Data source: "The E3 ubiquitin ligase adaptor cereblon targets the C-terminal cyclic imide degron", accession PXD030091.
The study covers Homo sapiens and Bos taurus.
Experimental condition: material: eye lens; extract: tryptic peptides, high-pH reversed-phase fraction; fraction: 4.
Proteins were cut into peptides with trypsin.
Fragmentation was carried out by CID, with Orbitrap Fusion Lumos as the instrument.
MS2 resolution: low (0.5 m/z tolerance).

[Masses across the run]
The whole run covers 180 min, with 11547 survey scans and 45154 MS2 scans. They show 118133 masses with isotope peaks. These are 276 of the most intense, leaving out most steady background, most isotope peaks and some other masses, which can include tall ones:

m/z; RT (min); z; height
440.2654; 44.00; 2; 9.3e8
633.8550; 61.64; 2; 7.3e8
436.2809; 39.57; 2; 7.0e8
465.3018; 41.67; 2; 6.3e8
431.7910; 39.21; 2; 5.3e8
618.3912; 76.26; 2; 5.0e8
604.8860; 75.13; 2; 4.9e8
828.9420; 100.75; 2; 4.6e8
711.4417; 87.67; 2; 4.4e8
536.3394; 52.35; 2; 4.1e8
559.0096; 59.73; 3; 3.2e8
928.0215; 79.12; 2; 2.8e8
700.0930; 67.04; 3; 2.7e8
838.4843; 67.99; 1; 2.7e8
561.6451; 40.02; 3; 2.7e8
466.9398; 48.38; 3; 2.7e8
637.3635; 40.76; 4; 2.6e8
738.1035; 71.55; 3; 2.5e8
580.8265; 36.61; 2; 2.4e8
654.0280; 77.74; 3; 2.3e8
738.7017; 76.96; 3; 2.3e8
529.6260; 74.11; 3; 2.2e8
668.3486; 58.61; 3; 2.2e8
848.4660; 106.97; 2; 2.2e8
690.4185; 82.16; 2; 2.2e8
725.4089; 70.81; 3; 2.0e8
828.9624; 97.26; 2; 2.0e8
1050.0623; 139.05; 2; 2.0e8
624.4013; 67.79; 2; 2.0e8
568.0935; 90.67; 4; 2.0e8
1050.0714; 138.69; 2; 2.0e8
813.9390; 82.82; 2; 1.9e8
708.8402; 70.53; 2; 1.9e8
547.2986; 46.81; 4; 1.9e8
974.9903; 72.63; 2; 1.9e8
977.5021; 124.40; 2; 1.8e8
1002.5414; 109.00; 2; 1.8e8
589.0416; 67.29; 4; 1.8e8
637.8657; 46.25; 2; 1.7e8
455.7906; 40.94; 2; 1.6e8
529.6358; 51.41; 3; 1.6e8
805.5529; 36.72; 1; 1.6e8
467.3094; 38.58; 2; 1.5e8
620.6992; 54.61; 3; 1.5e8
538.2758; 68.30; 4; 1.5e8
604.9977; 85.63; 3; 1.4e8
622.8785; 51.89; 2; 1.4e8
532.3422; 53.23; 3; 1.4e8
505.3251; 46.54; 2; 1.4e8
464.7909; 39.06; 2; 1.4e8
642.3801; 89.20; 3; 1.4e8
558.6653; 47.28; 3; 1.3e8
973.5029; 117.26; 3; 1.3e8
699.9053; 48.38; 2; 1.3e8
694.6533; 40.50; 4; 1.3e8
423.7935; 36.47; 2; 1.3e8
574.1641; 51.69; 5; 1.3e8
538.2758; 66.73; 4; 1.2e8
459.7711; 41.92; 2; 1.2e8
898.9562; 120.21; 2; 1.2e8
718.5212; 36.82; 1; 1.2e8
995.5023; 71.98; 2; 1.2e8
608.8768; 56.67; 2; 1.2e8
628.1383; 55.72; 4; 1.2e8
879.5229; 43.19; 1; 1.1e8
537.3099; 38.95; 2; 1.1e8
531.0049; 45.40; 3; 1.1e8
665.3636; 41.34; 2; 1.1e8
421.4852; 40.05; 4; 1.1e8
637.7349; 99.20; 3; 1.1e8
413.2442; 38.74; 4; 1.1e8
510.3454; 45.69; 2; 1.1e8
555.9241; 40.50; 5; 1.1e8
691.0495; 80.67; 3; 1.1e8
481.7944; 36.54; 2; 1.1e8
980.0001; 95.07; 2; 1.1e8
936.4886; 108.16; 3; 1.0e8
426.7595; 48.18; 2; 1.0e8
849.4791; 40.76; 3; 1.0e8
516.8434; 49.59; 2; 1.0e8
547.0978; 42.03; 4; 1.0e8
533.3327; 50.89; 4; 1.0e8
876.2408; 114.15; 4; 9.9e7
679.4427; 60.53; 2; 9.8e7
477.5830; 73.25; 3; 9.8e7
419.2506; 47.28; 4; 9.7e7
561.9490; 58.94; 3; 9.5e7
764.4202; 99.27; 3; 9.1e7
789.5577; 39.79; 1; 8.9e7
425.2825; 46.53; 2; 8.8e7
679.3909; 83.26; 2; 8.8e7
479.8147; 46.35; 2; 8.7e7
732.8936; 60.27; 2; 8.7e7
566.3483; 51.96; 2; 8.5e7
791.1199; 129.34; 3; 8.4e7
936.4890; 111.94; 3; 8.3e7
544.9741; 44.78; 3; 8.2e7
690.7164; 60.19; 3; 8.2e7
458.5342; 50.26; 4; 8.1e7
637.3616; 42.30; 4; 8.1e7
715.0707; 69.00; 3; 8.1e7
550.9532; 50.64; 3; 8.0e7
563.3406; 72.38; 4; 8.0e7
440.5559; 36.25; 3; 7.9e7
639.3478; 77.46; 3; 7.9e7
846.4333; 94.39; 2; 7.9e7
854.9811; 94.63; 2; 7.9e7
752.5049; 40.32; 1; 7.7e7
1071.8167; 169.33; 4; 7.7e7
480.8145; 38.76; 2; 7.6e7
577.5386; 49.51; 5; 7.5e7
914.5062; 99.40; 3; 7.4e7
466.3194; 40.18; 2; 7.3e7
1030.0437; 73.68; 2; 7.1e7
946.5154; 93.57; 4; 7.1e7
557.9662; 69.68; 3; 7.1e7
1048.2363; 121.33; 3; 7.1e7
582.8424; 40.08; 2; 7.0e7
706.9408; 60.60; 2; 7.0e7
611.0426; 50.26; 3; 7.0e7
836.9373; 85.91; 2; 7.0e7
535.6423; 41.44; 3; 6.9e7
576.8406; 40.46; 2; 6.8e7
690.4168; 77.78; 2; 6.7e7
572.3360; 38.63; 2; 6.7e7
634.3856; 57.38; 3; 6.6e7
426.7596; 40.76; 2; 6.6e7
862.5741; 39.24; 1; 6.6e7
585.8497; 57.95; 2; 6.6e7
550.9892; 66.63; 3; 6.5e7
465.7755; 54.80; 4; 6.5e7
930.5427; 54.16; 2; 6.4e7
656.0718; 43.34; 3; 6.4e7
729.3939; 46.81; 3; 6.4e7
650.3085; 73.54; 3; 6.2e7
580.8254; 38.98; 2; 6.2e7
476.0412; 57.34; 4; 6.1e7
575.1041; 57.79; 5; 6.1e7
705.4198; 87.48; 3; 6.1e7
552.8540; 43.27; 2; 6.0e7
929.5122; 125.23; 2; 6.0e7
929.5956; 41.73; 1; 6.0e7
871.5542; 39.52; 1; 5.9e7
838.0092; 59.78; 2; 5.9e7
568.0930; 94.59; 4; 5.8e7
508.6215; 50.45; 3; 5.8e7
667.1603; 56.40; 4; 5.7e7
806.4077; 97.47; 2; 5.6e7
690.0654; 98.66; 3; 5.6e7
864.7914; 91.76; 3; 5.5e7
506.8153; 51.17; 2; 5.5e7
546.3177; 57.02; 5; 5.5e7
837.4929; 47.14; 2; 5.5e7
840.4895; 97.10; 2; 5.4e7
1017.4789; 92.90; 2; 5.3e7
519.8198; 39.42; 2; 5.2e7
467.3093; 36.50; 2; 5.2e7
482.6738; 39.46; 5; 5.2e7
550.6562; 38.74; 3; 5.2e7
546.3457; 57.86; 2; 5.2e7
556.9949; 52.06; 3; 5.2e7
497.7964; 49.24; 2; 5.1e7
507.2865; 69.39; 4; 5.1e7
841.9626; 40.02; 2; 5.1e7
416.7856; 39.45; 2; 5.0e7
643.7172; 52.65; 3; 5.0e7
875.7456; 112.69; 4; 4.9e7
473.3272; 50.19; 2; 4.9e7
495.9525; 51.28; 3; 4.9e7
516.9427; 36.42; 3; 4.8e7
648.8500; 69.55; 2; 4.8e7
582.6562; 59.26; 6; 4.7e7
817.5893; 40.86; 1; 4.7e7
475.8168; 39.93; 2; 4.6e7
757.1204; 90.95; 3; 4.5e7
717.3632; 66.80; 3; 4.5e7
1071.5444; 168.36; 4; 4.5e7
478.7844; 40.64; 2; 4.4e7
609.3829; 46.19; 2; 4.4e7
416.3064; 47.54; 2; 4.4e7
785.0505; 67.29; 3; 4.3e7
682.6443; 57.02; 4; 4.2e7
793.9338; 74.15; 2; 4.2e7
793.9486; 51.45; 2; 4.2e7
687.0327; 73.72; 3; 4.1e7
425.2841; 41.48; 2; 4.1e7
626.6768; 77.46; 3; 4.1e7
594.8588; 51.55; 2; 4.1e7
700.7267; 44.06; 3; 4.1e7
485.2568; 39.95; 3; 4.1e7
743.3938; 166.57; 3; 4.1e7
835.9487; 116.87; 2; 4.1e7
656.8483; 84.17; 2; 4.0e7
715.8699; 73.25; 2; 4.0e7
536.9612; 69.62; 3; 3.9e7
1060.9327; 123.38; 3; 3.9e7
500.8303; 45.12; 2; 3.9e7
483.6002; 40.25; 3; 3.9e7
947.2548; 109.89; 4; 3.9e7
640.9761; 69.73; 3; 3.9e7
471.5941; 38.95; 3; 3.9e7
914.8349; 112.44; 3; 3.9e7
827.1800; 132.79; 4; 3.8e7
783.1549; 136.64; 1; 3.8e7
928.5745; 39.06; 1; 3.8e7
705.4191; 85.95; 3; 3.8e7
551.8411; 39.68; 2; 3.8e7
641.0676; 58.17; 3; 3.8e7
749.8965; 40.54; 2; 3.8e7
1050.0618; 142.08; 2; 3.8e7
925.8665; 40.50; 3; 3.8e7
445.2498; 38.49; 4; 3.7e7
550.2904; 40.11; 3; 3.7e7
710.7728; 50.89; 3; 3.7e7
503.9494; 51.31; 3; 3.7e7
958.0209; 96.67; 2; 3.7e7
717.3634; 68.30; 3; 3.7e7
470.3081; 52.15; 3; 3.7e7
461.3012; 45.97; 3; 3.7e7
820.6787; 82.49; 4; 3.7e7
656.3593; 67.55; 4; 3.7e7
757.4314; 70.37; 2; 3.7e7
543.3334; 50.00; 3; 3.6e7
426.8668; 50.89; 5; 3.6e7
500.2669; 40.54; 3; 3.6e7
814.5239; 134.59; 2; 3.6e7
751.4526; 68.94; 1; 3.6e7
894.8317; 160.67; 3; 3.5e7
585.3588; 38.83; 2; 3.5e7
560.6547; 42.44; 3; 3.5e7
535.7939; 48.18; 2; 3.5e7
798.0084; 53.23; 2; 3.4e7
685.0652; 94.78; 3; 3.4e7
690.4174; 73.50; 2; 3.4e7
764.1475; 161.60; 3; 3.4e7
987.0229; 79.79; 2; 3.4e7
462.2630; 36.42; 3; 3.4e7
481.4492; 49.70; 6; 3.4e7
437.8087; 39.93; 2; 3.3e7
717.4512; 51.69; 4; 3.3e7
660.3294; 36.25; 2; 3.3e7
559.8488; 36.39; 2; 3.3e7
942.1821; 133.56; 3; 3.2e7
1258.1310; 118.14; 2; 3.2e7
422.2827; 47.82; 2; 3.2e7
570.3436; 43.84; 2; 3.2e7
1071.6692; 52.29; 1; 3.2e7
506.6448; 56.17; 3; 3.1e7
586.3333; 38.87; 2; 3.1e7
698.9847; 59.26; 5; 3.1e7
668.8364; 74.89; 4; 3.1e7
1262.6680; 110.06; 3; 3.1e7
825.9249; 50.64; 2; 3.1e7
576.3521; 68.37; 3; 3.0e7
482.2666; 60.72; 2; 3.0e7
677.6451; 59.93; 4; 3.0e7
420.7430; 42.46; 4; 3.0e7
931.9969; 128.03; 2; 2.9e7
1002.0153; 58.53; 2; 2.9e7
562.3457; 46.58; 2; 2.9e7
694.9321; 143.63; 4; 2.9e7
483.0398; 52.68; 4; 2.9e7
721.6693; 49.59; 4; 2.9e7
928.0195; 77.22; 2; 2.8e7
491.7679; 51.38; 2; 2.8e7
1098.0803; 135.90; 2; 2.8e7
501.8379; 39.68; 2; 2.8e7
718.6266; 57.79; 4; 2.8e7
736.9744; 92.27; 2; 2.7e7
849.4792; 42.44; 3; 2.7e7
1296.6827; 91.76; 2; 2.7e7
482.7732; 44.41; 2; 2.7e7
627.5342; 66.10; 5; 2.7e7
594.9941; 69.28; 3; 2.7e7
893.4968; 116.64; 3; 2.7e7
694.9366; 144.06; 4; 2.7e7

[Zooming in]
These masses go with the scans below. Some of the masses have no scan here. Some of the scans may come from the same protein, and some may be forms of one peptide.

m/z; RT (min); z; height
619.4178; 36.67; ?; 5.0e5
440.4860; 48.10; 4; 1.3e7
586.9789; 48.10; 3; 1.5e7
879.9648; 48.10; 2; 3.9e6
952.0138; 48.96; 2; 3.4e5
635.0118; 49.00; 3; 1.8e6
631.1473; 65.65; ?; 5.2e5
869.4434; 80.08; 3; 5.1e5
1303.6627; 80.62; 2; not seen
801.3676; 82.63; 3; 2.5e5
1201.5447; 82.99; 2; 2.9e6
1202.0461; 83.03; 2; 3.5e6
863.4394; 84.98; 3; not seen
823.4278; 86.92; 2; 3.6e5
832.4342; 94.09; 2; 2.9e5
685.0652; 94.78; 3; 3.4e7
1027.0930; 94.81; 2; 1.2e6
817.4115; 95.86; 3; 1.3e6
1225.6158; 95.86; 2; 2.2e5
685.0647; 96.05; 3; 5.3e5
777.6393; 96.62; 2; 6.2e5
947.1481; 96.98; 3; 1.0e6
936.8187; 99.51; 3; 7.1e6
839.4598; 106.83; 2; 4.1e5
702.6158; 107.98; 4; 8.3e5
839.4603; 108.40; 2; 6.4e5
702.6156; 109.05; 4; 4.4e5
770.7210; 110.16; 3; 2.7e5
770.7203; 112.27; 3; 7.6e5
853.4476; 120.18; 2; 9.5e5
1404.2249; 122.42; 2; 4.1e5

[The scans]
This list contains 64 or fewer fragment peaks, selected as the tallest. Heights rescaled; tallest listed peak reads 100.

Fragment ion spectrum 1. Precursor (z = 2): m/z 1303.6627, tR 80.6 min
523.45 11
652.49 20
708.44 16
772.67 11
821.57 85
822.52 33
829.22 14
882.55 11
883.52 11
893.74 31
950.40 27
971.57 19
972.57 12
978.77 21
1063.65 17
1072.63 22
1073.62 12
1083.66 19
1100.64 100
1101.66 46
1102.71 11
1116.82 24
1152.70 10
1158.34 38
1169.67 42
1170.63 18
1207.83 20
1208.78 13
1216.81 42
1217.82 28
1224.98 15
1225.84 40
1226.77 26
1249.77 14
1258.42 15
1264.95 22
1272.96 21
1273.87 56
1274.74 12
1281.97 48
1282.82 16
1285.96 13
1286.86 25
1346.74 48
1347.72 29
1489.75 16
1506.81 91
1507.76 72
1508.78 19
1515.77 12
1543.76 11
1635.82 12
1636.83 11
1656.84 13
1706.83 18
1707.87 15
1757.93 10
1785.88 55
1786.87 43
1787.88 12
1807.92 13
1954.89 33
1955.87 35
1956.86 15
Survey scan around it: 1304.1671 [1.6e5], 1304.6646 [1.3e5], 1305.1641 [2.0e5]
Labelled peaks: b2 at 523.45; b3 at 652.49; y6 at 708.44; b11 2+ at 772.67; y7 at 821.57; y7 iso1 at 822.52; b12 2+ at 829.22; b5-H2O at 882.55; b13 2+ at 893.74; y8 at 950.40; b6 at 971.57; b6 iso1 at 972.57; y9 at 1063.65; a7 at 1072.63; b7-NH3 at 1083.66; b7 at 1100.64; b7 iso1 at 1101.66; b17 2+ at 1116.82; b19 2+ at 1216.81; y11 at 1249.77; y12 at 1346.74; y12 iso1 at 1347.72; y13-NH3 at 1489.75; y13 at 1506.81; y13 iso1 at 1507.76; a11 at 1515.77; b11 at 1543.76; y14 at 1635.82; y14 iso1 at 1636.83; b12 at 1656.84; y15 at 1706.83; y15 iso1 at 1707.87; a13 at 1757.93; b13 at 1785.88; b13 iso1 at 1786.87; y16 at 1807.92; y17 at 1954.89; y17 iso1 at 1955.87
Candidate peptides:
1. (+229.16)-RHEFTAEC(+57.02)PSVLELGFETVR (99%)
Source protein: Beta-crystallin A4 (CRYBA4, P11842)

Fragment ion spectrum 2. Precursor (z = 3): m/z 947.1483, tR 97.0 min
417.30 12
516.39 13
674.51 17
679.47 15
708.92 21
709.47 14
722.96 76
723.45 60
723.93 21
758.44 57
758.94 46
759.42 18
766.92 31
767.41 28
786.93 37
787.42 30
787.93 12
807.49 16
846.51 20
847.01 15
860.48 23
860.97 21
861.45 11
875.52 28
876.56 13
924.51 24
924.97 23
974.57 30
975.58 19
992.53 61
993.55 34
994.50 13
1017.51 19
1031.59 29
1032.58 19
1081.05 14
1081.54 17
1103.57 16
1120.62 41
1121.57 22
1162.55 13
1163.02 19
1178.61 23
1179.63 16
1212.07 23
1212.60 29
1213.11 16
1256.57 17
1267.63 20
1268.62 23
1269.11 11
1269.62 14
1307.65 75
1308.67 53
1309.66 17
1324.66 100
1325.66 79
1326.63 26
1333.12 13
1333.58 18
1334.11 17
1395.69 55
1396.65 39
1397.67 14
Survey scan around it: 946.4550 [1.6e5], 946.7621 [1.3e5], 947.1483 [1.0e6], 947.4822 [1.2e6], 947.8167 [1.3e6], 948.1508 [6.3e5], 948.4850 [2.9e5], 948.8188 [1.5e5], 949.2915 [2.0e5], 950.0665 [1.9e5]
Labelled peaks: y3 at 417.30; y4 at 516.39; y5 at 679.47; b11 2+ at 722.96; b12 2+ at 758.44; y13 2+ at 766.92; b13 2+ at 786.93; y6 at 807.49; b14 2+ at 860.48; b6 at 875.52; b6 iso1 at 876.56; b15 2+ or y16-H2O 2+ at 924.51; b7 at 974.57; b7 iso1 at 975.58; y8 at 992.53; y8 iso1 at 993.55; b8 at 1031.59; b8 iso1 at 1032.58; b18 2+ at 1081.05; y9-NH3 at 1103.57; y9 at 1120.62; y9 iso1 at 1121.57; b19 2+ at 1162.55; b9 at 1178.61; b9 iso1 at 1179.63; b20 2+ at 1212.60; y10 at 1267.63; b21 2+ at 1268.62; b10 at 1307.65; b10 iso1 at 1308.67; y11 at 1324.66; y11 iso1 at 1325.66; b22 2+ at 1333.12; y12 at 1395.69; y12 iso1 at 1396.65
Candidate peptides:
1. (+229.16)-VLSGAW(+31.99)VGFEHAGFQGQQYVLER (80%)
Source protein: Beta-crystallin A4 (CRYBA4, P11842), if the peptide is right

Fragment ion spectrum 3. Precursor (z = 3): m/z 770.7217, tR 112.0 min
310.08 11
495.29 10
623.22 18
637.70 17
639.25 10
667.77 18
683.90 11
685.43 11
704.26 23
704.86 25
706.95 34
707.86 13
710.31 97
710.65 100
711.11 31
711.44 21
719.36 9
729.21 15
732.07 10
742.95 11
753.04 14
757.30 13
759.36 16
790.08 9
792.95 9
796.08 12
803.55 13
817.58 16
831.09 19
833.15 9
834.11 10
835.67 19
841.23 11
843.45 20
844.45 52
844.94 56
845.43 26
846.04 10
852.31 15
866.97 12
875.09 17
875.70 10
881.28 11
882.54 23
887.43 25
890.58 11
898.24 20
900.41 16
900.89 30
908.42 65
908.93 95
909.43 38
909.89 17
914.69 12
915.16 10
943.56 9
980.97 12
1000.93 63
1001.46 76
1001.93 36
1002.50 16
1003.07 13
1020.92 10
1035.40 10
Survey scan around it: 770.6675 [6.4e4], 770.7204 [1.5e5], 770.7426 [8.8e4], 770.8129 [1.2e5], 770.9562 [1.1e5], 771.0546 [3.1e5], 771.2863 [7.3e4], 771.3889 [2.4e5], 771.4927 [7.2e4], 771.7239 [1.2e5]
Labelled peaks: y2 at 310.08; y4 at 495.29; y5 at 623.22; b11 2+ at 706.95; b6 at 843.45; b14 2+ at 844.94; y8 at 898.24; b15 2+ at 908.93; b17 2+ at 1001.46; y9 at 1035.40
Candidate peptides:
1. (+229.16)-VLSGAWVGFEHAGFQGQQY (40%)
Source protein: Beta-crystallin A4 (CRYBA4, P11842), if the peptide is right

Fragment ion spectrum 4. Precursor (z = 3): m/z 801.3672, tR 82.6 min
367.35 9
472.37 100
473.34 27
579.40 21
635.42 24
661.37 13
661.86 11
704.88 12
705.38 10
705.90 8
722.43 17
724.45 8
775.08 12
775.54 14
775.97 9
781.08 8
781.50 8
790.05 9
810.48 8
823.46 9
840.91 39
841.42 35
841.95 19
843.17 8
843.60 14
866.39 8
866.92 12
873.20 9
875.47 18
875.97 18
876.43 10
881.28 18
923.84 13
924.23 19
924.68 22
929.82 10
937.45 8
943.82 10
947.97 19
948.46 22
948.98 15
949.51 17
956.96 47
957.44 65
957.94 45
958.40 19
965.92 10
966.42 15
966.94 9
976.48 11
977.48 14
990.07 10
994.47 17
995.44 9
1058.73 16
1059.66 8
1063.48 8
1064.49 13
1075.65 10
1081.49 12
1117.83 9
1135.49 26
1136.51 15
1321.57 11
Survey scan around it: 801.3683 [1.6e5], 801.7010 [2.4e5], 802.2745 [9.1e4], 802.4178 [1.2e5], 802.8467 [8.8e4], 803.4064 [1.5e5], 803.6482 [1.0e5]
Labelled peaks: y4 at 472.37; y4 iso1 at 473.34; b3 at 579.40; y5 at 635.42; b10 2+ at 704.88; y6 at 722.43; b11-H2O 2+ at 724.45; b12-H2O 2+ at 781.50; y7 at 823.46; b13 2+ at 840.91; b14-H2O 2+ at 875.47; y8 at 937.45; b15-H2O 2+ at 956.96; b15 2+ at 965.92; y9-NH3 at 977.48; y9 at 994.47; y9 iso1 at 995.44; y18 2+ at 1058.73; y10-H2O at 1063.48; b7 or y10-NH3 at 1064.49; y10 at 1081.49; b8 at 1135.49; b8 iso1 at 1136.51; b9 at 1321.57
Candidate peptides:
1. (+229.16)-GEYPSWDAWSGNTSYPAER (99%)
Source protein: Beta-crystallin A4 (CRYBA4, P11842)

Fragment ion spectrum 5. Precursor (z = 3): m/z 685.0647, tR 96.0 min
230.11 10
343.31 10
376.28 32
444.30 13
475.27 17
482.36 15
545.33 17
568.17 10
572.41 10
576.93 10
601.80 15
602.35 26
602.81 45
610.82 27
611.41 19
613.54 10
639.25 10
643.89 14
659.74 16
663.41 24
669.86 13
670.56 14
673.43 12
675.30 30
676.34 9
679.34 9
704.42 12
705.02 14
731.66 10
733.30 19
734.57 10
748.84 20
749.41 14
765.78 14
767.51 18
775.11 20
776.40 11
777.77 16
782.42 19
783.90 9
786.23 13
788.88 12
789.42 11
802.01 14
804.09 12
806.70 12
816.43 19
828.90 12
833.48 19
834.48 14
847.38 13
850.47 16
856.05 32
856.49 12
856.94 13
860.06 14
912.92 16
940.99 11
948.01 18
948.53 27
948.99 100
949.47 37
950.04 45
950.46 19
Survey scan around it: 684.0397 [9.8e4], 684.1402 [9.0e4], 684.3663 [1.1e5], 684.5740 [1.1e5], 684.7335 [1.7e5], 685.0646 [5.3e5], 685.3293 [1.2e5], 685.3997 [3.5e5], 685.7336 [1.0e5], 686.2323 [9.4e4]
Labelled peaks: b1 at 343.31; y1 at 376.28; b2 at 444.30; y6 2+ at 482.36; y3-NH3 at 572.41; b8 2+ at 602.81; y8 2+ at 610.82; y9 2+ at 675.30; precursor-H2O 3+ at 679.34; b4 at 704.42; y10 2+ at 748.84; b5 at 833.48; y12 2+ at 856.05
Candidate peptides:
1. (+229.16)-LTIFEQENFLGRK(+229.16) (99%)
Source protein: Beta-crystallin A4 (CRYBA4, P11842)

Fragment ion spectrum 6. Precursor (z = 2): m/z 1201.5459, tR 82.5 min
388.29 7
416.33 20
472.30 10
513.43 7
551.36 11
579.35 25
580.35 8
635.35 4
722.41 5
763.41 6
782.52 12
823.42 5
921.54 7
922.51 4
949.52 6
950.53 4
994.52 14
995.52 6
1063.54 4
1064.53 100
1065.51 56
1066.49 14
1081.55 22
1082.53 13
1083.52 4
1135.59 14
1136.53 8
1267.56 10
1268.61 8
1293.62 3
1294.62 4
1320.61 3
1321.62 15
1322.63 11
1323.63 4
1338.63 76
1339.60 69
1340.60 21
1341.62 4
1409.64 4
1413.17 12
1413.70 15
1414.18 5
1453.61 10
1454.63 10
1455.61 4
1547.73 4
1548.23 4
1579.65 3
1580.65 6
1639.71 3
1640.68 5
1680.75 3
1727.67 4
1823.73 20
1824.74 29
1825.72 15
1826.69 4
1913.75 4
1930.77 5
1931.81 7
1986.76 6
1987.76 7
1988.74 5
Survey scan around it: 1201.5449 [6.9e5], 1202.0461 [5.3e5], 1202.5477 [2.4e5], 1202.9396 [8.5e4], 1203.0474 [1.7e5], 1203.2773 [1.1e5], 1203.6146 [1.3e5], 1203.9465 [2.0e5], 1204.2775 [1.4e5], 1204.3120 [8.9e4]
The same neutral mass as scan 4, in a different charge state and at about the same time. Shared peaks include that scan's b8, b9, y4, y5, y6, y7, y9 and y10.
Labelled peaks: a2 at 388.29; b2 at 416.33; y4 at 472.30; a3 at 551.36; b3 at 579.35; b3 iso1 at 580.35; y5 at 635.35; y6 at 722.41; b5 at 763.41; y7 at 823.42; a6 at 921.54; b6 at 949.52; b6 iso1 at 950.53; y9 at 994.52; y9 iso1 at 995.52; y10-H2O at 1063.54; b7 at 1064.53; b7 iso1 at 1065.51; y10 at 1081.55; y10 iso1 at 1082.53; b8 at 1135.59; b8 iso1 at 1136.53; y11 at 1267.56; y11 iso1 at 1268.61; a9 at 1293.62; y12-H2O at 1320.61; b9 at 1321.62; b9 iso1 at 1322.63; y12 at 1338.63; y12 iso1 at 1339.60; y13 at 1453.61; y13 iso1 at 1454.63; b12 at 1579.65; y14 at 1639.71; b13 at 1680.75; y16 at 1823.73; b15-NH3 at 1913.75; b15 at 1930.77; b15 iso1 at 1931.81; y17 at 1986.76; y17 iso1 at 1987.76
Candidate peptides:
1. (+229.16)-GEYPSWDAWSGNTSYPAER (99%)
Source protein: Beta-crystallin A4 (CRYBA4, P11842)

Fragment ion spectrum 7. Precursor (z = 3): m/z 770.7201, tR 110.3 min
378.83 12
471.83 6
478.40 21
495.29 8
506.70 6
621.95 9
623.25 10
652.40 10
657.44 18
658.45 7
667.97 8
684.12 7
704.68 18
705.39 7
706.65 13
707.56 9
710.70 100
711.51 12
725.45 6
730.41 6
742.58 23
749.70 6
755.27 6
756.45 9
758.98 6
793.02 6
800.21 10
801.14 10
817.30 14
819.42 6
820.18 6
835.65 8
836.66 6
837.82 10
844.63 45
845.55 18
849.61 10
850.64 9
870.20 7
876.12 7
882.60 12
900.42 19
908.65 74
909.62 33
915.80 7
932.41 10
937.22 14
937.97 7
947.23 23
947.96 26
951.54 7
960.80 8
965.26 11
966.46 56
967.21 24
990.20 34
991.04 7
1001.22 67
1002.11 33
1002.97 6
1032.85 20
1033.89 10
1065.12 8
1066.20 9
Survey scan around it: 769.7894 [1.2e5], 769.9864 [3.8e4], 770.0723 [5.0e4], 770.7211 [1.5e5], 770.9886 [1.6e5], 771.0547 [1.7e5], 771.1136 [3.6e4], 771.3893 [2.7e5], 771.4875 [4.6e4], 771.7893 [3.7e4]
Labelled peaks: y4 at 495.29; y5 at 623.25; b5 at 657.44; b5 iso1 at 658.45; b12 2+ at 742.58; b14-H2O 2+ at 835.65; b14 2+ at 844.63; b15 2+ at 908.65; b16 2+ at 937.22; b17 2+ at 1001.22; b18 2+ at 1065.12
Candidate peptides:
1. (+229.16)-VLSGAWVGFEHAGFQGQQY (98%)
Source protein: Beta-crystallin A4 (CRYBA4, P11842)

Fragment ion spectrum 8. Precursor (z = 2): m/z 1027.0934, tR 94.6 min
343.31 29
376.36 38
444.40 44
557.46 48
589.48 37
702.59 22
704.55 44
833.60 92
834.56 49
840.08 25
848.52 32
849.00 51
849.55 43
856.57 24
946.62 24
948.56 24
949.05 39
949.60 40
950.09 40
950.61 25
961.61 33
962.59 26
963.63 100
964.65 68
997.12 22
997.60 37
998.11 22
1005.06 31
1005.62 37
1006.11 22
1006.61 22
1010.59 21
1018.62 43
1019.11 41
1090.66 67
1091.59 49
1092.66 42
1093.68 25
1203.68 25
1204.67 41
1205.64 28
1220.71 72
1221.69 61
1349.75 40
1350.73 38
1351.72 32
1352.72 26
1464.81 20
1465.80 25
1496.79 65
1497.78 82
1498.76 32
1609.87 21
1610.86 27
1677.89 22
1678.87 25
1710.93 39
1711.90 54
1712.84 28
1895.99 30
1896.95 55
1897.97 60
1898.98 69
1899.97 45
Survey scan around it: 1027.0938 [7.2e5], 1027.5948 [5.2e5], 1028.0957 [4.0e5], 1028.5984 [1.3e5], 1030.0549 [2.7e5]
The same neutral mass as scan 5, in a different charge state. Shared peaks include scan 5's b1, b2, b4, b5 and y1.
Labelled peaks: b1 at 343.31; y1 at 376.36; b2 at 444.40; b3 at 557.46; y3 at 589.48; y4 at 702.59; b4 at 704.55; b5 at 833.60; b5 iso1 at 834.56; y5 at 849.55; y6-NH3 at 946.62; b6 at 961.61; b6 iso1 at 962.59; y6 at 963.63; y6 iso1 at 964.65; b7 at 1090.66; b7 iso1 at 1091.59; y7 at 1092.66; y7 iso1 at 1093.68; y8-NH3 at 1203.68; b8 at 1204.67; b8 iso1 at 1205.64; y8 at 1220.71; y8 iso1 at 1221.69; y9 at 1349.75; y9 iso1 at 1350.73; b10 at 1464.81; y10 at 1496.79; y11 at 1609.87; b12 at 1677.89; b12 iso1 at 1678.87; y12 at 1710.93
Candidate peptides:
1. (+229.16)-LTIFEQENFLGRK(+229.16) (99%)
Source protein: Beta-crystallin A4 (CRYBA4, P11842)

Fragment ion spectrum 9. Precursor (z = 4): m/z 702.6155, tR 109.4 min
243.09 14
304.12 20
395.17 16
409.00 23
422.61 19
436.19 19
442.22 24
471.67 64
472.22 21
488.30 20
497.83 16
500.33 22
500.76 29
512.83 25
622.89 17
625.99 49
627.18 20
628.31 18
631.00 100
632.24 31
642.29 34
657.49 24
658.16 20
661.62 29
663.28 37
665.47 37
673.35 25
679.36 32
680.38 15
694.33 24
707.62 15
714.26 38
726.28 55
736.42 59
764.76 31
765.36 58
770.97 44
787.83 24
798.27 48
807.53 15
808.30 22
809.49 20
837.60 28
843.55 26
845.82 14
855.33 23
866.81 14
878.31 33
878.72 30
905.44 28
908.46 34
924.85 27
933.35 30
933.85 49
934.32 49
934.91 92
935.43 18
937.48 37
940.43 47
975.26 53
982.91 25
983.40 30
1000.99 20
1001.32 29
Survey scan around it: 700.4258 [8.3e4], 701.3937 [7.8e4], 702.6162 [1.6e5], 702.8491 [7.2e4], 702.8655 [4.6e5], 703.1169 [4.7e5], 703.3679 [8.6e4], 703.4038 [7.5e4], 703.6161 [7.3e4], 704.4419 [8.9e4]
Relative to scan 7, the neutral mass is about 497.29 Da heavier. The peaks in common include that scan's b5, b15 2+, b16 2+ and b17 2+.
Labelled peaks: y2 at 304.12; b2 at 442.22; y16 3+ at 622.89; b5 at 657.49; y11 2+ at 663.28; y5 at 679.36; y5 iso1 at 680.38; b13 2+ at 770.97; y6 at 807.53; b6 at 843.55; b15 2+ at 908.46; y16 2+ at 933.85; b16 2+ at 937.48; y17 2+ at 983.40; b17 2+ at 1001.32
Candidate peptides:
1. (+229.16)-VLSGAWVGFEHAGFQGQQYVLER (99%)
Source protein: Beta-crystallin A4 (CRYBA4, P11842)

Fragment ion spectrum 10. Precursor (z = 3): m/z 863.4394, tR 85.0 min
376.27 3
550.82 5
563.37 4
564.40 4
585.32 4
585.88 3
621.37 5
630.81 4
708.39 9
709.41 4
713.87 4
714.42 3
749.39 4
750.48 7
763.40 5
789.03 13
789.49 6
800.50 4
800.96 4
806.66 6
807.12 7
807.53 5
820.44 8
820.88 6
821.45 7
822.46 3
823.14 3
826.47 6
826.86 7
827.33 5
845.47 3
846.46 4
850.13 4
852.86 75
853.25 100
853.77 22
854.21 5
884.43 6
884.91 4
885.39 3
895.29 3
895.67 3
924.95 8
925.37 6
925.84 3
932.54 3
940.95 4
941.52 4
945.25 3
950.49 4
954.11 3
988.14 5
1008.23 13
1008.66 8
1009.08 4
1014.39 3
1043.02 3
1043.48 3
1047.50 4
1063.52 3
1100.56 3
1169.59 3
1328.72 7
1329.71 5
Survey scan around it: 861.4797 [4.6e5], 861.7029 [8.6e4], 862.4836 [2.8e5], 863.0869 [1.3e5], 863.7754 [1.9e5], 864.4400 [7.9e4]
Labelled peaks: y6 at 708.39; y6 iso1 at 709.41; b10 2+ at 713.87; b11 2+ at 763.40; b13 2+ at 884.43; y16 2+ at 895.67; b14 2+ at 940.95; y8 at 950.49; b16 2+ at 1043.02; y9 at 1063.52; b7 at 1100.56; y12 at 1328.72; y12 iso1 at 1329.71
Candidate peptides:
1. (+229.16)-RHEFTAEC(+57.02)PS(-18.01)VLELGFETVR (40%)
Source protein: Beta-crystallin A4 (CRYBA4, P11842), if the peptide is right

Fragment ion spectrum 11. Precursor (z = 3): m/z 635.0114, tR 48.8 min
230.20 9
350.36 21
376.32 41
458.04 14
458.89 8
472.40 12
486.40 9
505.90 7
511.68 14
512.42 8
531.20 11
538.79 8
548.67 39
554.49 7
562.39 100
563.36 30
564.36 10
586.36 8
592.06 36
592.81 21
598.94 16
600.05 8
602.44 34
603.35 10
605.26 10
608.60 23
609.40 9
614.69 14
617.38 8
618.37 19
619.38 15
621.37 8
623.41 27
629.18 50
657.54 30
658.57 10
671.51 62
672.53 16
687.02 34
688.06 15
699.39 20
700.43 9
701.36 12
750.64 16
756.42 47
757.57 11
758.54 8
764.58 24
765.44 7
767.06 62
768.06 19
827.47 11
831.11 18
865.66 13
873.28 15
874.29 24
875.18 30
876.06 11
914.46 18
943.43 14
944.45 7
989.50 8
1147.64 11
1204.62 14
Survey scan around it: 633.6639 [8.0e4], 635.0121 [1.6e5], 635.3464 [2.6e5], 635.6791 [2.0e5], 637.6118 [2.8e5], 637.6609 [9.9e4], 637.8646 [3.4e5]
Labelled peaks: y3 2+ at 350.36; y1 at 376.32; y6 2+ at 458.04; b6-H2O 2+ at 486.40; b4 at 531.20; b7 2+ at 538.79; y10 3+ at 554.49; y2 at 562.39; y2 iso1 at 563.36; y11 3+ at 592.06; precursor-H2O 3+ at 629.18; b10 2+ at 671.51; y8 2+ at 687.02; y3 at 699.39; y3 iso1 at 700.43; y4 at 756.42; y4 iso1 at 757.57; b11 2+ at 764.58; y9 2+ at 767.06; y5 at 827.47; y10 2+ at 831.11; y6 at 914.46; b6 at 989.50; b8 at 1147.64; b9 at 1204.62
Candidate peptides:
1. (+42.01)-SLQC(+57.02)TK(+229.16)SAGHWK(+229.16) (99%)
Source protein: Beta-crystallin A4 (CRYBA4, P11842)

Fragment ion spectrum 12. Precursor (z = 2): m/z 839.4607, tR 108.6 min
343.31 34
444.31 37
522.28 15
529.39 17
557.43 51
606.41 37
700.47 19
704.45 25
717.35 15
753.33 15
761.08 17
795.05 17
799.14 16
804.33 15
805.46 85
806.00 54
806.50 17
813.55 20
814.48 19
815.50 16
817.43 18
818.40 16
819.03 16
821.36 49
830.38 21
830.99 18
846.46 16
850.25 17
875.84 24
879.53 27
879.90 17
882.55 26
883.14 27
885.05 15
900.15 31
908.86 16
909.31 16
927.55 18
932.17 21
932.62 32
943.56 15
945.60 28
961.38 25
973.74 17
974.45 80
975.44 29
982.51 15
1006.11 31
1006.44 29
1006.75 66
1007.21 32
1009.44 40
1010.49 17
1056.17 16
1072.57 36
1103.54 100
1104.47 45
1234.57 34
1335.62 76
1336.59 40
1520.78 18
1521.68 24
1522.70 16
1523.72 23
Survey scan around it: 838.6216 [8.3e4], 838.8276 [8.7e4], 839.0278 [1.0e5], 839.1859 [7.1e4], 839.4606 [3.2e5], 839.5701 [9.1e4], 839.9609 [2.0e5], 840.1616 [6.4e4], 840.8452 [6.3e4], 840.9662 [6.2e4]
Compared with scan 8, this peptide measures about 375.27 Da lighter. Recurring here: scan 8's b1, b2, b3 and b4. Moved by the same mass: scan 8's y9 to 974.45 (y8 here), y11 to 1234.57 (y10 here), y12 to 1335.62 (y11 here).
Labelled peaks: b1 at 343.31; b2 at 444.31; a3 at 529.39; b3 at 557.43; y5 at 606.41; b4 at 704.45; y6-H2O at 717.35; b5 at 815.50; precursor-H2O 2+ at 830.38; b6 at 943.56; y8 at 974.45; y8 iso1 at 975.44; b7 at 1072.57; y10 at 1234.57; y11 at 1335.62; y11 iso1 at 1336.59
Candidate peptides:
1. (+229.16)-LTIFE(-18.01)QENFLGR (85%)
Source protein: Beta-crystallin A4 (CRYBA4, P11842)

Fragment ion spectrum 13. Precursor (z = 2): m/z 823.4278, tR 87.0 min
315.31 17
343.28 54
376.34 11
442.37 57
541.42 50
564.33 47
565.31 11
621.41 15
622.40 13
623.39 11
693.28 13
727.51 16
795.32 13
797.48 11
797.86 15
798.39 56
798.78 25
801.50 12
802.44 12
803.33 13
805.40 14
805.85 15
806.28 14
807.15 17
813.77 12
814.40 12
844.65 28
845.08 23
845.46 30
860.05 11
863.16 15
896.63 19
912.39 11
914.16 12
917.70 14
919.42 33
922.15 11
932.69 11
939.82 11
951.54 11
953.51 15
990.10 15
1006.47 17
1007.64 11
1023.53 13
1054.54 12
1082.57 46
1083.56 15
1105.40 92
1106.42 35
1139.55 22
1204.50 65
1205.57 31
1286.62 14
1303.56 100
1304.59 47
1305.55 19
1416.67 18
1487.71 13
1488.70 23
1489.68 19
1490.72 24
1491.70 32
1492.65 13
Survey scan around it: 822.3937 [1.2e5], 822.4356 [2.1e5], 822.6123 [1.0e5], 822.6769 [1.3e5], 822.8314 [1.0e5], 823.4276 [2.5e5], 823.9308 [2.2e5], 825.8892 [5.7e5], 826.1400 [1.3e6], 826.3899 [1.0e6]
Labelled peaks: a1 at 315.31; b1 at 343.28; b2 at 442.37; b3 at 541.42; y5 at 564.33; y5 iso1 at 565.31; y6 at 693.28; b4 at 727.51; y7-NH3 at 805.40; precursor-H2O 2+ at 814.40; y8 at 919.42; b6 at 953.51; a7 at 1054.54; b7 at 1082.57; b7 iso1 at 1083.56; y9 at 1105.40; y9 iso1 at 1106.42; b8 at 1139.55; y10 at 1204.50; y10 iso1 at 1205.57; b9 or y11-NH3 at 1286.62; y11 at 1303.56; y11 iso1 at 1304.59
Candidate peptides:
1. (+229.16)-IVVWD(-18.01)EEGFQGR (60%)
2. (+229.16)-IVVWDE(-18.01)EGFQGR (25%)
Source protein: Beta-crystallin A4 (CRYBA4, P11842)

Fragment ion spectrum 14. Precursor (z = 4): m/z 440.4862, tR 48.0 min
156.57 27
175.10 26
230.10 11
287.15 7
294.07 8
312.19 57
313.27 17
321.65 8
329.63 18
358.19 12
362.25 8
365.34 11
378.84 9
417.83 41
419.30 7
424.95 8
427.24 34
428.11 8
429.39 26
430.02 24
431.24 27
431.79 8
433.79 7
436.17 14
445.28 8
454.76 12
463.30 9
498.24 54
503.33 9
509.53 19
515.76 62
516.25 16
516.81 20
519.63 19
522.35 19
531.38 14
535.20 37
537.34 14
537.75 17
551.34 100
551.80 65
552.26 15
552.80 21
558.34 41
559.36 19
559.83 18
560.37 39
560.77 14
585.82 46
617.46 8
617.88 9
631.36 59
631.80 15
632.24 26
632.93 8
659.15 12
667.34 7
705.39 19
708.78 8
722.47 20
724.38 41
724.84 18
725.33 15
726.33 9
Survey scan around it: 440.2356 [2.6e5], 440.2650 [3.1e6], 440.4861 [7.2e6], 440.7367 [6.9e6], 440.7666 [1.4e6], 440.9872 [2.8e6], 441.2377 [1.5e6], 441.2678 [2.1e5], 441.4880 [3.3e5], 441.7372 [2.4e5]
Labelled peaks: y1 at 175.10; y2-H2O at 294.07; y2 at 312.19; y6 2+ at 365.34; b5 2+ at 417.83; y3 at 427.24; y3 iso1 at 428.11; precursor-H2O 4+ at 436.17; y8 2+ at 463.30; y4 at 498.24; a3 at 503.33; b7 2+ at 515.76; b3 at 531.38; b8 2+ at 551.34; b9 2+ at 631.36; b10 2+ at 667.34; y12 2+ at 708.78; b11 2+ at 724.38
Candidate peptides:
1. (+229.16)-LTSFRPVAC(+57.02)AN(+0.98)HR (99%)
Source protein: Beta-crystallin A4 (CRYBA4, P11842)

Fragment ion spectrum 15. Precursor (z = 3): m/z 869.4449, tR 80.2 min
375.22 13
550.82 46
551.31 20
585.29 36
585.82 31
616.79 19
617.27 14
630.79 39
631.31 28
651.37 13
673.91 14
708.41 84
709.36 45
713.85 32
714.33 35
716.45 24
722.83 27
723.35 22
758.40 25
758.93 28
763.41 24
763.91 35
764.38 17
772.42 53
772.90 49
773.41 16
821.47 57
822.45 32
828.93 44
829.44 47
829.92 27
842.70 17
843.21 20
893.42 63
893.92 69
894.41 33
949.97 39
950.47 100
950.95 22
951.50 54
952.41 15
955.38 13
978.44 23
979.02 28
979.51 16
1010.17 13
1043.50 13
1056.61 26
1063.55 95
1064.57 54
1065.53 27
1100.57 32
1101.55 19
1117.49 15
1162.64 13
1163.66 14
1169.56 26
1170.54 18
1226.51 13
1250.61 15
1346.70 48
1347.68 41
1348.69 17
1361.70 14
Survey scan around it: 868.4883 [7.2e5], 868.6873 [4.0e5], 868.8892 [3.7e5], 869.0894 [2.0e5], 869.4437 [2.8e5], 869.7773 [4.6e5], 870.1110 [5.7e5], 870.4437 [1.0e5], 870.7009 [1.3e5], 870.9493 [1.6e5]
The same neutral mass as scan 1, in a different charge state and at about the same time. Recurring here: that scan's b11 2+, b12 2+, b13 2+, y6, y7, y8, y9 and y12.
Labelled peaks: y3 at 375.22; b7 2+ at 550.82; b8 2+ at 630.79; y5 at 651.37; y12 2+ at 673.91; y6 at 708.41; y6 iso1 at 709.36; b10-H2O 2+ at 713.85; b10 2+ at 722.83; b11-H2O 2+ at 763.41; b11 2+ at 772.42; y7 at 821.47; y7 iso1 at 822.45; b12 2+ at 828.93; b13 2+ at 893.92; b14 2+ at 949.97; y8 at 950.47; b15 2+ or y17 2+ at 978.44; b16-NH3 2+ or b16-H2O 2+ at 1043.50; y9 at 1063.55; y9 iso1 at 1064.57; b7 at 1100.57; b7 iso1 at 1101.55; y10 at 1162.64; y12 at 1346.70; y12 iso1 at 1347.68
Candidate peptides:
1. (+229.16)-RHEFTAEC(+57.02)PSVLELGFETVR (90%)
Source protein: Beta-crystallin A4 (CRYBA4, P11842)

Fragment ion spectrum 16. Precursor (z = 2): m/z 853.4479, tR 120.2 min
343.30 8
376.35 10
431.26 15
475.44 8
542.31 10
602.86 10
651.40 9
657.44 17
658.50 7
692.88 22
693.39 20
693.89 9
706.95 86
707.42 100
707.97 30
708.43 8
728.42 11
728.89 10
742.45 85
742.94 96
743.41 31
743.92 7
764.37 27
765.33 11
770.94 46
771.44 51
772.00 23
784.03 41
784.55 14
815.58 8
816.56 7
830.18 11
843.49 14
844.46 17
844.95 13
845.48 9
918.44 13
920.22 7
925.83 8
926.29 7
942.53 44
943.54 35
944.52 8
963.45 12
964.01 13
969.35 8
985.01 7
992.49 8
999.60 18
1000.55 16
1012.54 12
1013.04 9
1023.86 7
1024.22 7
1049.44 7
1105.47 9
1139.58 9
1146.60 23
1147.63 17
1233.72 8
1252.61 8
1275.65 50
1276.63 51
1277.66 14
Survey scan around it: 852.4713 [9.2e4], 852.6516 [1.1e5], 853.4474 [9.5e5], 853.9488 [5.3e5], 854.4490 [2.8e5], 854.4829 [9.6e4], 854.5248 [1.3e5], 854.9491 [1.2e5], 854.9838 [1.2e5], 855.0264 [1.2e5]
Compared with scan 9, the neutral mass is about 1101.55 Da lighter. Shared peaks include scan 9's b5, b6 and b13 2+.
Labelled peaks: y4 at 431.26; y5-H2O at 542.31; b5 at 657.44; b5 iso1 at 658.50; b11 2+ at 706.95; y6 at 707.42; b12 2+ at 742.45; y7 at 764.37; y7 iso1 at 765.33; b13 2+ at 770.94; a6 at 815.58; b6 at 843.49; precursor-H2O 2+ at 844.46; b7 at 942.53; b8 at 999.60; y9 at 1049.44; b9 at 1146.60; b9 iso1 at 1147.63; b10 at 1275.65
Candidate peptides:
1. (+229.16)-VLSGAWVGFEHAGF (99%)
Source protein: Beta-crystallin A4 (CRYBA4, P11842)

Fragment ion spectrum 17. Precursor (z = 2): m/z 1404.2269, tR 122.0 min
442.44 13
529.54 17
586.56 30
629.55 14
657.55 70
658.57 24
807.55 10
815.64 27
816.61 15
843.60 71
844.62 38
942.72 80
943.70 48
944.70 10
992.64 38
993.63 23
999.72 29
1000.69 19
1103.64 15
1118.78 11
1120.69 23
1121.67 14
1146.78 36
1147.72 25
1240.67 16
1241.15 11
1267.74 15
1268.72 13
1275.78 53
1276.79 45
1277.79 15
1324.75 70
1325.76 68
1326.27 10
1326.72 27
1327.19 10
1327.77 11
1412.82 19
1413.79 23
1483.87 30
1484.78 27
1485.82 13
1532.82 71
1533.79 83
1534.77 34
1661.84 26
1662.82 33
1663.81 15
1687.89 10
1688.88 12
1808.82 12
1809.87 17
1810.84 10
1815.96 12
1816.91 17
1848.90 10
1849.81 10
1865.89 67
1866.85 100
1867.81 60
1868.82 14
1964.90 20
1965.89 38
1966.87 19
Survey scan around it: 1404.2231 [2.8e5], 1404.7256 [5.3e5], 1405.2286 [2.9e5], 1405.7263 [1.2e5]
The same neutral mass as scan 9, at another charge, but 13 min later. Shared peaks include that scan's b2, b5, b6 and y6.
Labelled peaks: b2 at 442.44; b3 at 529.54; b4 at 586.56; a5 at 629.55; b5 at 657.55; b5 iso1 at 658.57; y6 at 807.55; a6 at 815.64; b6 at 843.60; b6 iso1 at 844.62; b7 at 942.72; b7 iso1 at 943.70; y8 at 992.64; y8 iso1 at 993.63; b8 at 999.72; b8 iso1 at 1000.69; y9-NH3 at 1103.64; a9 at 1118.78; y9 at 1120.69; y9 iso1 at 1121.67; b9 at 1146.78; b9 iso1 at 1147.72; y10 at 1267.74; y10 iso1 at 1268.72; b10 at 1275.78; b10 iso1 at 1276.79; y11 at 1324.75; y11 iso1 at 1325.76; b11 at 1412.82; b12 at 1483.87; b12 iso1 at 1484.78; y13 at 1532.82; y13 iso1 at 1533.79; y14 at 1661.84; y14 iso1 at 1662.82; b14 at 1687.89; b14 iso1 at 1688.88; b15 at 1815.96; b15 iso1 at 1816.91; y16-NH3 at 1848.90; y16-NH3 iso1 at 1849.81; y16 at 1865.89
Candidate peptides:
1. (+229.16)-VLSGAWVGFEHAGFQGQQYVLER (99%)
Source protein: Beta-crystallin A4 (CRYBA4, P11842)

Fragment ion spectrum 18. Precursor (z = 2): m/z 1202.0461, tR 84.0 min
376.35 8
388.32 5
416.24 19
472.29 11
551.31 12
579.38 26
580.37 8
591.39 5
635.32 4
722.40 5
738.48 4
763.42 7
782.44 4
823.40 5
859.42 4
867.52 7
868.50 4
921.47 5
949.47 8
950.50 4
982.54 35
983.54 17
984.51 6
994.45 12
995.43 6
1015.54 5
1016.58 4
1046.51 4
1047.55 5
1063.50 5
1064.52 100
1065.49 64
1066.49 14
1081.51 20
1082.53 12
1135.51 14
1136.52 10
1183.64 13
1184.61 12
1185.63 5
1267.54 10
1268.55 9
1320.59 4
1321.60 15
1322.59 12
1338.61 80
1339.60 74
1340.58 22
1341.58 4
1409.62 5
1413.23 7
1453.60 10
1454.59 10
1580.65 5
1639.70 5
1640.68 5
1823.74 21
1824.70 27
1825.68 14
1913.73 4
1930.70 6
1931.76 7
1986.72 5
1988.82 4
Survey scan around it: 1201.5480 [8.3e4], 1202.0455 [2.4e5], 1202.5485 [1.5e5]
Labelled peaks: a2 at 388.32; b2 at 416.24; y4 at 472.29; a3 at 551.31; b3 at 579.38; b3 iso1 at 580.37; y5 at 635.32; y6 at 722.40; b5 at 763.42; y7 at 823.40; a6 at 921.47; b6 at 949.47; b6 iso1 at 950.50; y9 at 994.45; y9 iso1 at 995.43; b7-H2O at 1046.51; y10-H2O at 1063.50; b7 at 1064.52; b7 iso1 at 1065.49; y10 at 1081.51; y10 iso1 at 1082.53; b8 at 1135.51; b8 iso1 at 1136.52; y11 at 1267.54; y11 iso1 at 1268.55; y12-H2O at 1320.59; b9 at 1321.60; b9 iso1 at 1322.59; y12 at 1338.61; y12 iso1 at 1339.60; y13 at 1453.60; y13 iso1 at 1454.59; y14 at 1639.70; y14 iso1 at 1640.68; y16 at 1823.74; y16 iso1 at 1824.70; b15-NH3 at 1913.73; b15 at 1930.70; b15 iso1 at 1931.76; y17 at 1986.72
Candidate peptides:
1. (+229.16)-GEYPSWDAWSGNTSYPAER at M+1 (85%)
2. (+229.16)-GEYPSWDAWSGN(+0.98)TSYPAER (15%)
Source protein: Beta-crystallin A4 (CRYBA4, P11842)

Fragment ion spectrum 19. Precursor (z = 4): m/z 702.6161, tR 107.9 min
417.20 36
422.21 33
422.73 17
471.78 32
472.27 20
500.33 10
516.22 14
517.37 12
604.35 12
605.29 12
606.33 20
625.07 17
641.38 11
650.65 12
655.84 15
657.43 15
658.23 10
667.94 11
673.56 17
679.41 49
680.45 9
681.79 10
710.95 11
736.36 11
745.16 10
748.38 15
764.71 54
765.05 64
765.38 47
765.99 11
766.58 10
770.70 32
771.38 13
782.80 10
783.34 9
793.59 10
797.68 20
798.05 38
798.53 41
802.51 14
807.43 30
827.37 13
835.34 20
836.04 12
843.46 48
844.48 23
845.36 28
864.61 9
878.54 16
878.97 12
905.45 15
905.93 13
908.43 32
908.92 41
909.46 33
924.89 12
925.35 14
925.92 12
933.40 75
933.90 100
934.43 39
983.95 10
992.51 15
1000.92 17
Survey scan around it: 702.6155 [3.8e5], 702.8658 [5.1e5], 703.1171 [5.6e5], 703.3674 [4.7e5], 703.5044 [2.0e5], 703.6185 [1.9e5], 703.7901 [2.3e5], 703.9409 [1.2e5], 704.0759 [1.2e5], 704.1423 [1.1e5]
Same precursor as scan 9, but 2 min earlier. Shared peaks include scan 9's b5, b6, b15 2+, b17 2+, y5, y6 and y16 2+.
Labelled peaks: y3 at 417.20; y4 at 516.22; b5 at 657.43; y5 at 679.41; y5 iso1 at 680.45; y6 at 807.43; b6 at 843.46; b15 2+ at 908.92; y16 2+ at 933.90; y8 at 992.51; b17 2+ at 1000.92
Candidate peptides:
1. (+229.16)-VLSGAWVGFEHAGFQGQQYVLER (99%)
Source protein: Beta-crystallin A4 (CRYBA4, P11842)

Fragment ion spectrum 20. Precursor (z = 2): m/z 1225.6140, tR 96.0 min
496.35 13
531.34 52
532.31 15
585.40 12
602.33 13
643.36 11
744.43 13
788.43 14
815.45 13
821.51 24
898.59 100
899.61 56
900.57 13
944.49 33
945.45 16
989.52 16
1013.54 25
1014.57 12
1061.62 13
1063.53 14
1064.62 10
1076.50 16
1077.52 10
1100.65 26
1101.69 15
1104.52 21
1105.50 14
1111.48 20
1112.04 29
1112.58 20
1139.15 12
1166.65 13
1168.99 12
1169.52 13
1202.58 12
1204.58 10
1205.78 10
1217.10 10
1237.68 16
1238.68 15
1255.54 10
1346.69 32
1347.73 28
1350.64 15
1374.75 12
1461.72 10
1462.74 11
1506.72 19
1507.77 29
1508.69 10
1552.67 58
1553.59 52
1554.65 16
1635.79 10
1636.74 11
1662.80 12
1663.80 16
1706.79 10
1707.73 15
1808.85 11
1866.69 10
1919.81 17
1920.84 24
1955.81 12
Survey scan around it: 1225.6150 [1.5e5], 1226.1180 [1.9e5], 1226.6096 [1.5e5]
Compared with scan 1, the neutral mass is about 156.10 Da lighter. The peaks in common include that scan's y7, y9, y12, y13, y14 and y15. Shifted by that mass: scan 1's b3 to 496.35 (b2 here), b6 to 815.45 (b5 here), b7 to 944.49 (b6 here).
Labelled peaks: b2 at 496.35; b3 at 643.36; b4 at 744.43; b5 at 815.45; y7 at 821.51; b6 at 944.49; b6 iso1 at 945.45; y9 at 1063.53; y9 iso1 at 1064.62; a7 at 1076.50; b7 at 1104.52; b7 iso1 at 1105.50; y12 at 1346.69; y12 iso1 at 1347.73; y13 at 1506.72; y14 at 1635.79; y14 iso1 at 1636.74; y15 at 1706.79
Candidate peptides:
1. (+229.16)-HEFTAEC(+57.02)PSVLELGFETVR (99%)
Source protein: Beta-crystallin A4 (CRYBA4, P11842)

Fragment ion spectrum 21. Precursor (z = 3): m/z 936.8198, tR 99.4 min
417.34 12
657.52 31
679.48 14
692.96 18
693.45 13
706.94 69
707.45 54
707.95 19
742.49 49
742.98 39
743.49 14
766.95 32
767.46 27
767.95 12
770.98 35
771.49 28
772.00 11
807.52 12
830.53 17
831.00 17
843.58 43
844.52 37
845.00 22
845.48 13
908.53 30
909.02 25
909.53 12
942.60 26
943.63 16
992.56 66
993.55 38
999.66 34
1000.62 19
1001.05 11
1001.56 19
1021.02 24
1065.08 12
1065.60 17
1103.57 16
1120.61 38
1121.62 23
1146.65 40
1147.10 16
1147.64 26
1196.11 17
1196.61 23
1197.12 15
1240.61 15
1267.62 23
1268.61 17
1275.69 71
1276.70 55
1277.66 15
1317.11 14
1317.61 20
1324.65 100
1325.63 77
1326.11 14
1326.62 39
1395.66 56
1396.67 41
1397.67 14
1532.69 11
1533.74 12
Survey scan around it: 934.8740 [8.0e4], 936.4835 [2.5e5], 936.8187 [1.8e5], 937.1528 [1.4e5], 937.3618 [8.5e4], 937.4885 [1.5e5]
Labelled peaks: y3 at 417.34; b5 at 657.52; y5 at 679.48; b11 2+ at 706.94; b12 2+ at 742.49; y13 2+ at 766.95; b13 2+ at 770.98; y6 at 807.52; b6 at 843.58; b15 2+ at 908.53; b7 at 942.60; b7 iso1 at 943.63; y8 at 992.56; y8 iso1 at 993.55; b8 at 999.66; b8 iso1 at 1000.62; b17 2+ at 1001.05; b18 2+ at 1065.08; y9-NH3 at 1103.57; y9 at 1120.61; y9 iso1 at 1121.62; b9 or b19 2+ at 1146.65; b20 2+ at 1196.11; y10 at 1267.62; y10 iso1 at 1268.61; b10 at 1275.69; b10 iso1 at 1276.70; b22 2+ at 1317.61; y11 at 1324.65; y11 iso1 at 1325.63; y12 at 1395.66; y12 iso1 at 1396.67; y13 at 1532.69; y13 iso1 at 1533.74
Candidate peptides:
1. (+229.16)-VLSGAWVGFEHAGFQGQQYVLER at M+1 (80%)
Source protein: Beta-crystallin A4 (CRYBA4, P11842), if the peptide is right

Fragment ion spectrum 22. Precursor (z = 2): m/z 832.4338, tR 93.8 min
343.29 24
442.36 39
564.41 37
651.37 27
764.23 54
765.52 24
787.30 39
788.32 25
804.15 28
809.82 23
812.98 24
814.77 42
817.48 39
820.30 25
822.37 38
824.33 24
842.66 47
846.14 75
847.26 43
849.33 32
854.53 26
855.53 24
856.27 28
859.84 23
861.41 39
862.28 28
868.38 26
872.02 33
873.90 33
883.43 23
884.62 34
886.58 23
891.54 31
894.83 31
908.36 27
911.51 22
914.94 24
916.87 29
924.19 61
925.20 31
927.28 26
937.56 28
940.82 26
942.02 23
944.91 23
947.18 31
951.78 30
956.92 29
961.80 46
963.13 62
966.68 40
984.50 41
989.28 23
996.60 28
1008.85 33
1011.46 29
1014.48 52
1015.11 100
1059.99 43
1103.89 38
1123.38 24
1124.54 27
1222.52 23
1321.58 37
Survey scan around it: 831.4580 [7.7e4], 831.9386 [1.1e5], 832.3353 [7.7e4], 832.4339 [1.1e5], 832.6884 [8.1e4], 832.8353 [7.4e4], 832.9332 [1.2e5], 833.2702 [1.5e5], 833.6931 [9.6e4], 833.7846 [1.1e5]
Labelled peaks: b1 at 343.29; b2 at 442.36; y5 at 564.41; y7 at 822.37; b5 at 842.66; y8 at 937.56; y9 at 1123.38; y10 at 1222.52; y11 at 1321.58
Candidate peptides:
1. (+229.16)-IVVWDEEGFQGR (90%)
Source protein: Beta-crystallin A4 (CRYBA4, P11842)

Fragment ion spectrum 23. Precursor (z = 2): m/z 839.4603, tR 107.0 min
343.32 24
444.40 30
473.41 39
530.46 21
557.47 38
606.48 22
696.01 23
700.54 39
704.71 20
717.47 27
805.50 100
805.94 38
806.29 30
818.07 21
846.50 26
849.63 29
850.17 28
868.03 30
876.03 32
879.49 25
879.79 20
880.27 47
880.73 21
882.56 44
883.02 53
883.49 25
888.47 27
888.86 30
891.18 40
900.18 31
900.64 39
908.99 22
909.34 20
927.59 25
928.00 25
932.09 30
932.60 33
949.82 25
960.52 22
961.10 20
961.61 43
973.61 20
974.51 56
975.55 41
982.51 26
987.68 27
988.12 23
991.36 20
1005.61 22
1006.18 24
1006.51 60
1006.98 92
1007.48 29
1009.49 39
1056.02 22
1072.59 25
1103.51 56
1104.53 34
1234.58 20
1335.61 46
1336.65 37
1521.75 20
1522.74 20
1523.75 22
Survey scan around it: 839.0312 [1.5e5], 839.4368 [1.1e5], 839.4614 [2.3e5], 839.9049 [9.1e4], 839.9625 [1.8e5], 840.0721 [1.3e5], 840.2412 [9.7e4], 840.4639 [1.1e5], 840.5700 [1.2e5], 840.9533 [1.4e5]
The same precursor as scan 12, but 2 min earlier. A modification may sit on another residue here, which would move the fragments between the two sites. The peaks in common include that scan's b1, b2, b3, b7, y5, y8, y10 and y11.
Labelled peaks: b1 at 343.32; b2 at 444.40; b3 at 557.47; y5 at 606.48; y6 at 717.47; a5 at 805.50; b6 at 961.61; y8 at 974.51; y8 iso1 at 975.55; b7 at 1072.59; y10 at 1234.58; y11 at 1335.61; y11 iso1 at 1336.65
Candidate peptides:
1. (+229.16)-LTIFEQE(-18.01)NFLGR (85%)
Source protein: Beta-crystallin A4 (CRYBA4, P11842)

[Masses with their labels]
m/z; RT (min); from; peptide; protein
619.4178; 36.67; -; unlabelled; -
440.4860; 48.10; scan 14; (+229.16)-LTSFRPVAC(+57.02)AN(+0.98)HR; CRYBA4
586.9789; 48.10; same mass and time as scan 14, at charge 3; (+229.16)-LTSFRPVAC(+57.02)AN(+0.98)HR; CRYBA4
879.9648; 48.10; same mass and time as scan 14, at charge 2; (+229.16)-LTSFRPVAC(+57.02)AN(+0.98)HR; CRYBA4
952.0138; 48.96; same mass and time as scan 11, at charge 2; (+42.01)-SLQC(+57.02)TK(+229.16)SAGHWK(+229.16); CRYBA4
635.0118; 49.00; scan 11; (+42.01)-SLQC(+57.02)TK(+229.16)SAGHWK(+229.16); CRYBA4
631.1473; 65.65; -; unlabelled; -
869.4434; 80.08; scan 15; (+229.16)-RHEFTAEC(+57.02)PSVLELGFETVR; CRYBA4
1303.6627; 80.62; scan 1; (+229.16)-RHEFTAEC(+57.02)PSVLELGFETVR; CRYBA4
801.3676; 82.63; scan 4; (+229.16)-GEYPSWDAWSGNTSYPAER; CRYBA4
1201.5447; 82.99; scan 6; (+229.16)-GEYPSWDAWSGNTSYPAER; CRYBA4
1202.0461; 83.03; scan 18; (+229.16)-GEYPSWDAWSGNTSYPAER at M+1; CRYBA4
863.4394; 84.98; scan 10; (+229.16)-RHEFTAEC(+57.02)PS(-18.01)VLELGFETVR (only a guess); CRYBA4, if the peptide is right
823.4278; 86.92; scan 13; (+229.16)-IVVWD(-18.01)EEGFQGR (site uncertain); CRYBA4
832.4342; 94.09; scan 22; (+229.16)-IVVWDEEGFQGR; CRYBA4
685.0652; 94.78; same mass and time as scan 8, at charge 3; (+229.16)-LTIFEQENFLGRK(+229.16); CRYBA4
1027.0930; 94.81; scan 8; (+229.16)-LTIFEQENFLGRK(+229.16); CRYBA4
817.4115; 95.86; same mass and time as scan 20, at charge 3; (+229.16)-HEFTAEC(+57.02)PSVLELGFETVR; CRYBA4
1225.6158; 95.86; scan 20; (+229.16)-HEFTAEC(+57.02)PSVLELGFETVR; CRYBA4
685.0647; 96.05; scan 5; (+229.16)-LTIFEQENFLGRK(+229.16); CRYBA4
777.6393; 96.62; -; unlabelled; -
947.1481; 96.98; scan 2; (+229.16)-VLSGAW(+31.99)VGFEHAGFQGQQYVLER (uncertain); CRYBA4, if the peptide is right
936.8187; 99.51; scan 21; (+229.16)-VLSGAWVGFEHAGFQGQQYVLER at M+1 (uncertain); CRYBA4, if the peptide is right
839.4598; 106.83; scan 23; (+229.16)-LTIFEQE(-18.01)NFLGR; CRYBA4
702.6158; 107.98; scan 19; (+229.16)-VLSGAWVGFEHAGFQGQQYVLER; CRYBA4
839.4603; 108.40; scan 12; (+229.16)-LTIFE(-18.01)QENFLGR; CRYBA4
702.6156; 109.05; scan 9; (+229.16)-VLSGAWVGFEHAGFQGQQYVLER; CRYBA4
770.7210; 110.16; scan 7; (+229.16)-VLSGAWVGFEHAGFQGQQY; CRYBA4
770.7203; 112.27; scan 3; (+229.16)-VLSGAWVGFEHAGFQGQQY (only a guess); CRYBA4, if the peptide is right
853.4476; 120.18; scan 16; (+229.16)-VLSGAWVGFEHAGF; CRYBA4
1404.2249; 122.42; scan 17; (+229.16)-VLSGAWVGFEHAGFQGQQYVLER; CRYBA4

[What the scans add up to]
- Scans 1, 4, 5, 6, 7, 8, 9, 11, 12, 13, 14, 15, 16, 17, 18, 19, 20, 22 and 23: 11 peptides of Beta-crystallin A4 (CRYBA4, P11842). These scans cover residues 16-59, 63-117 and 121-133 of its 210 residues. Scans 2, 3, 10 and 21 may belong here too.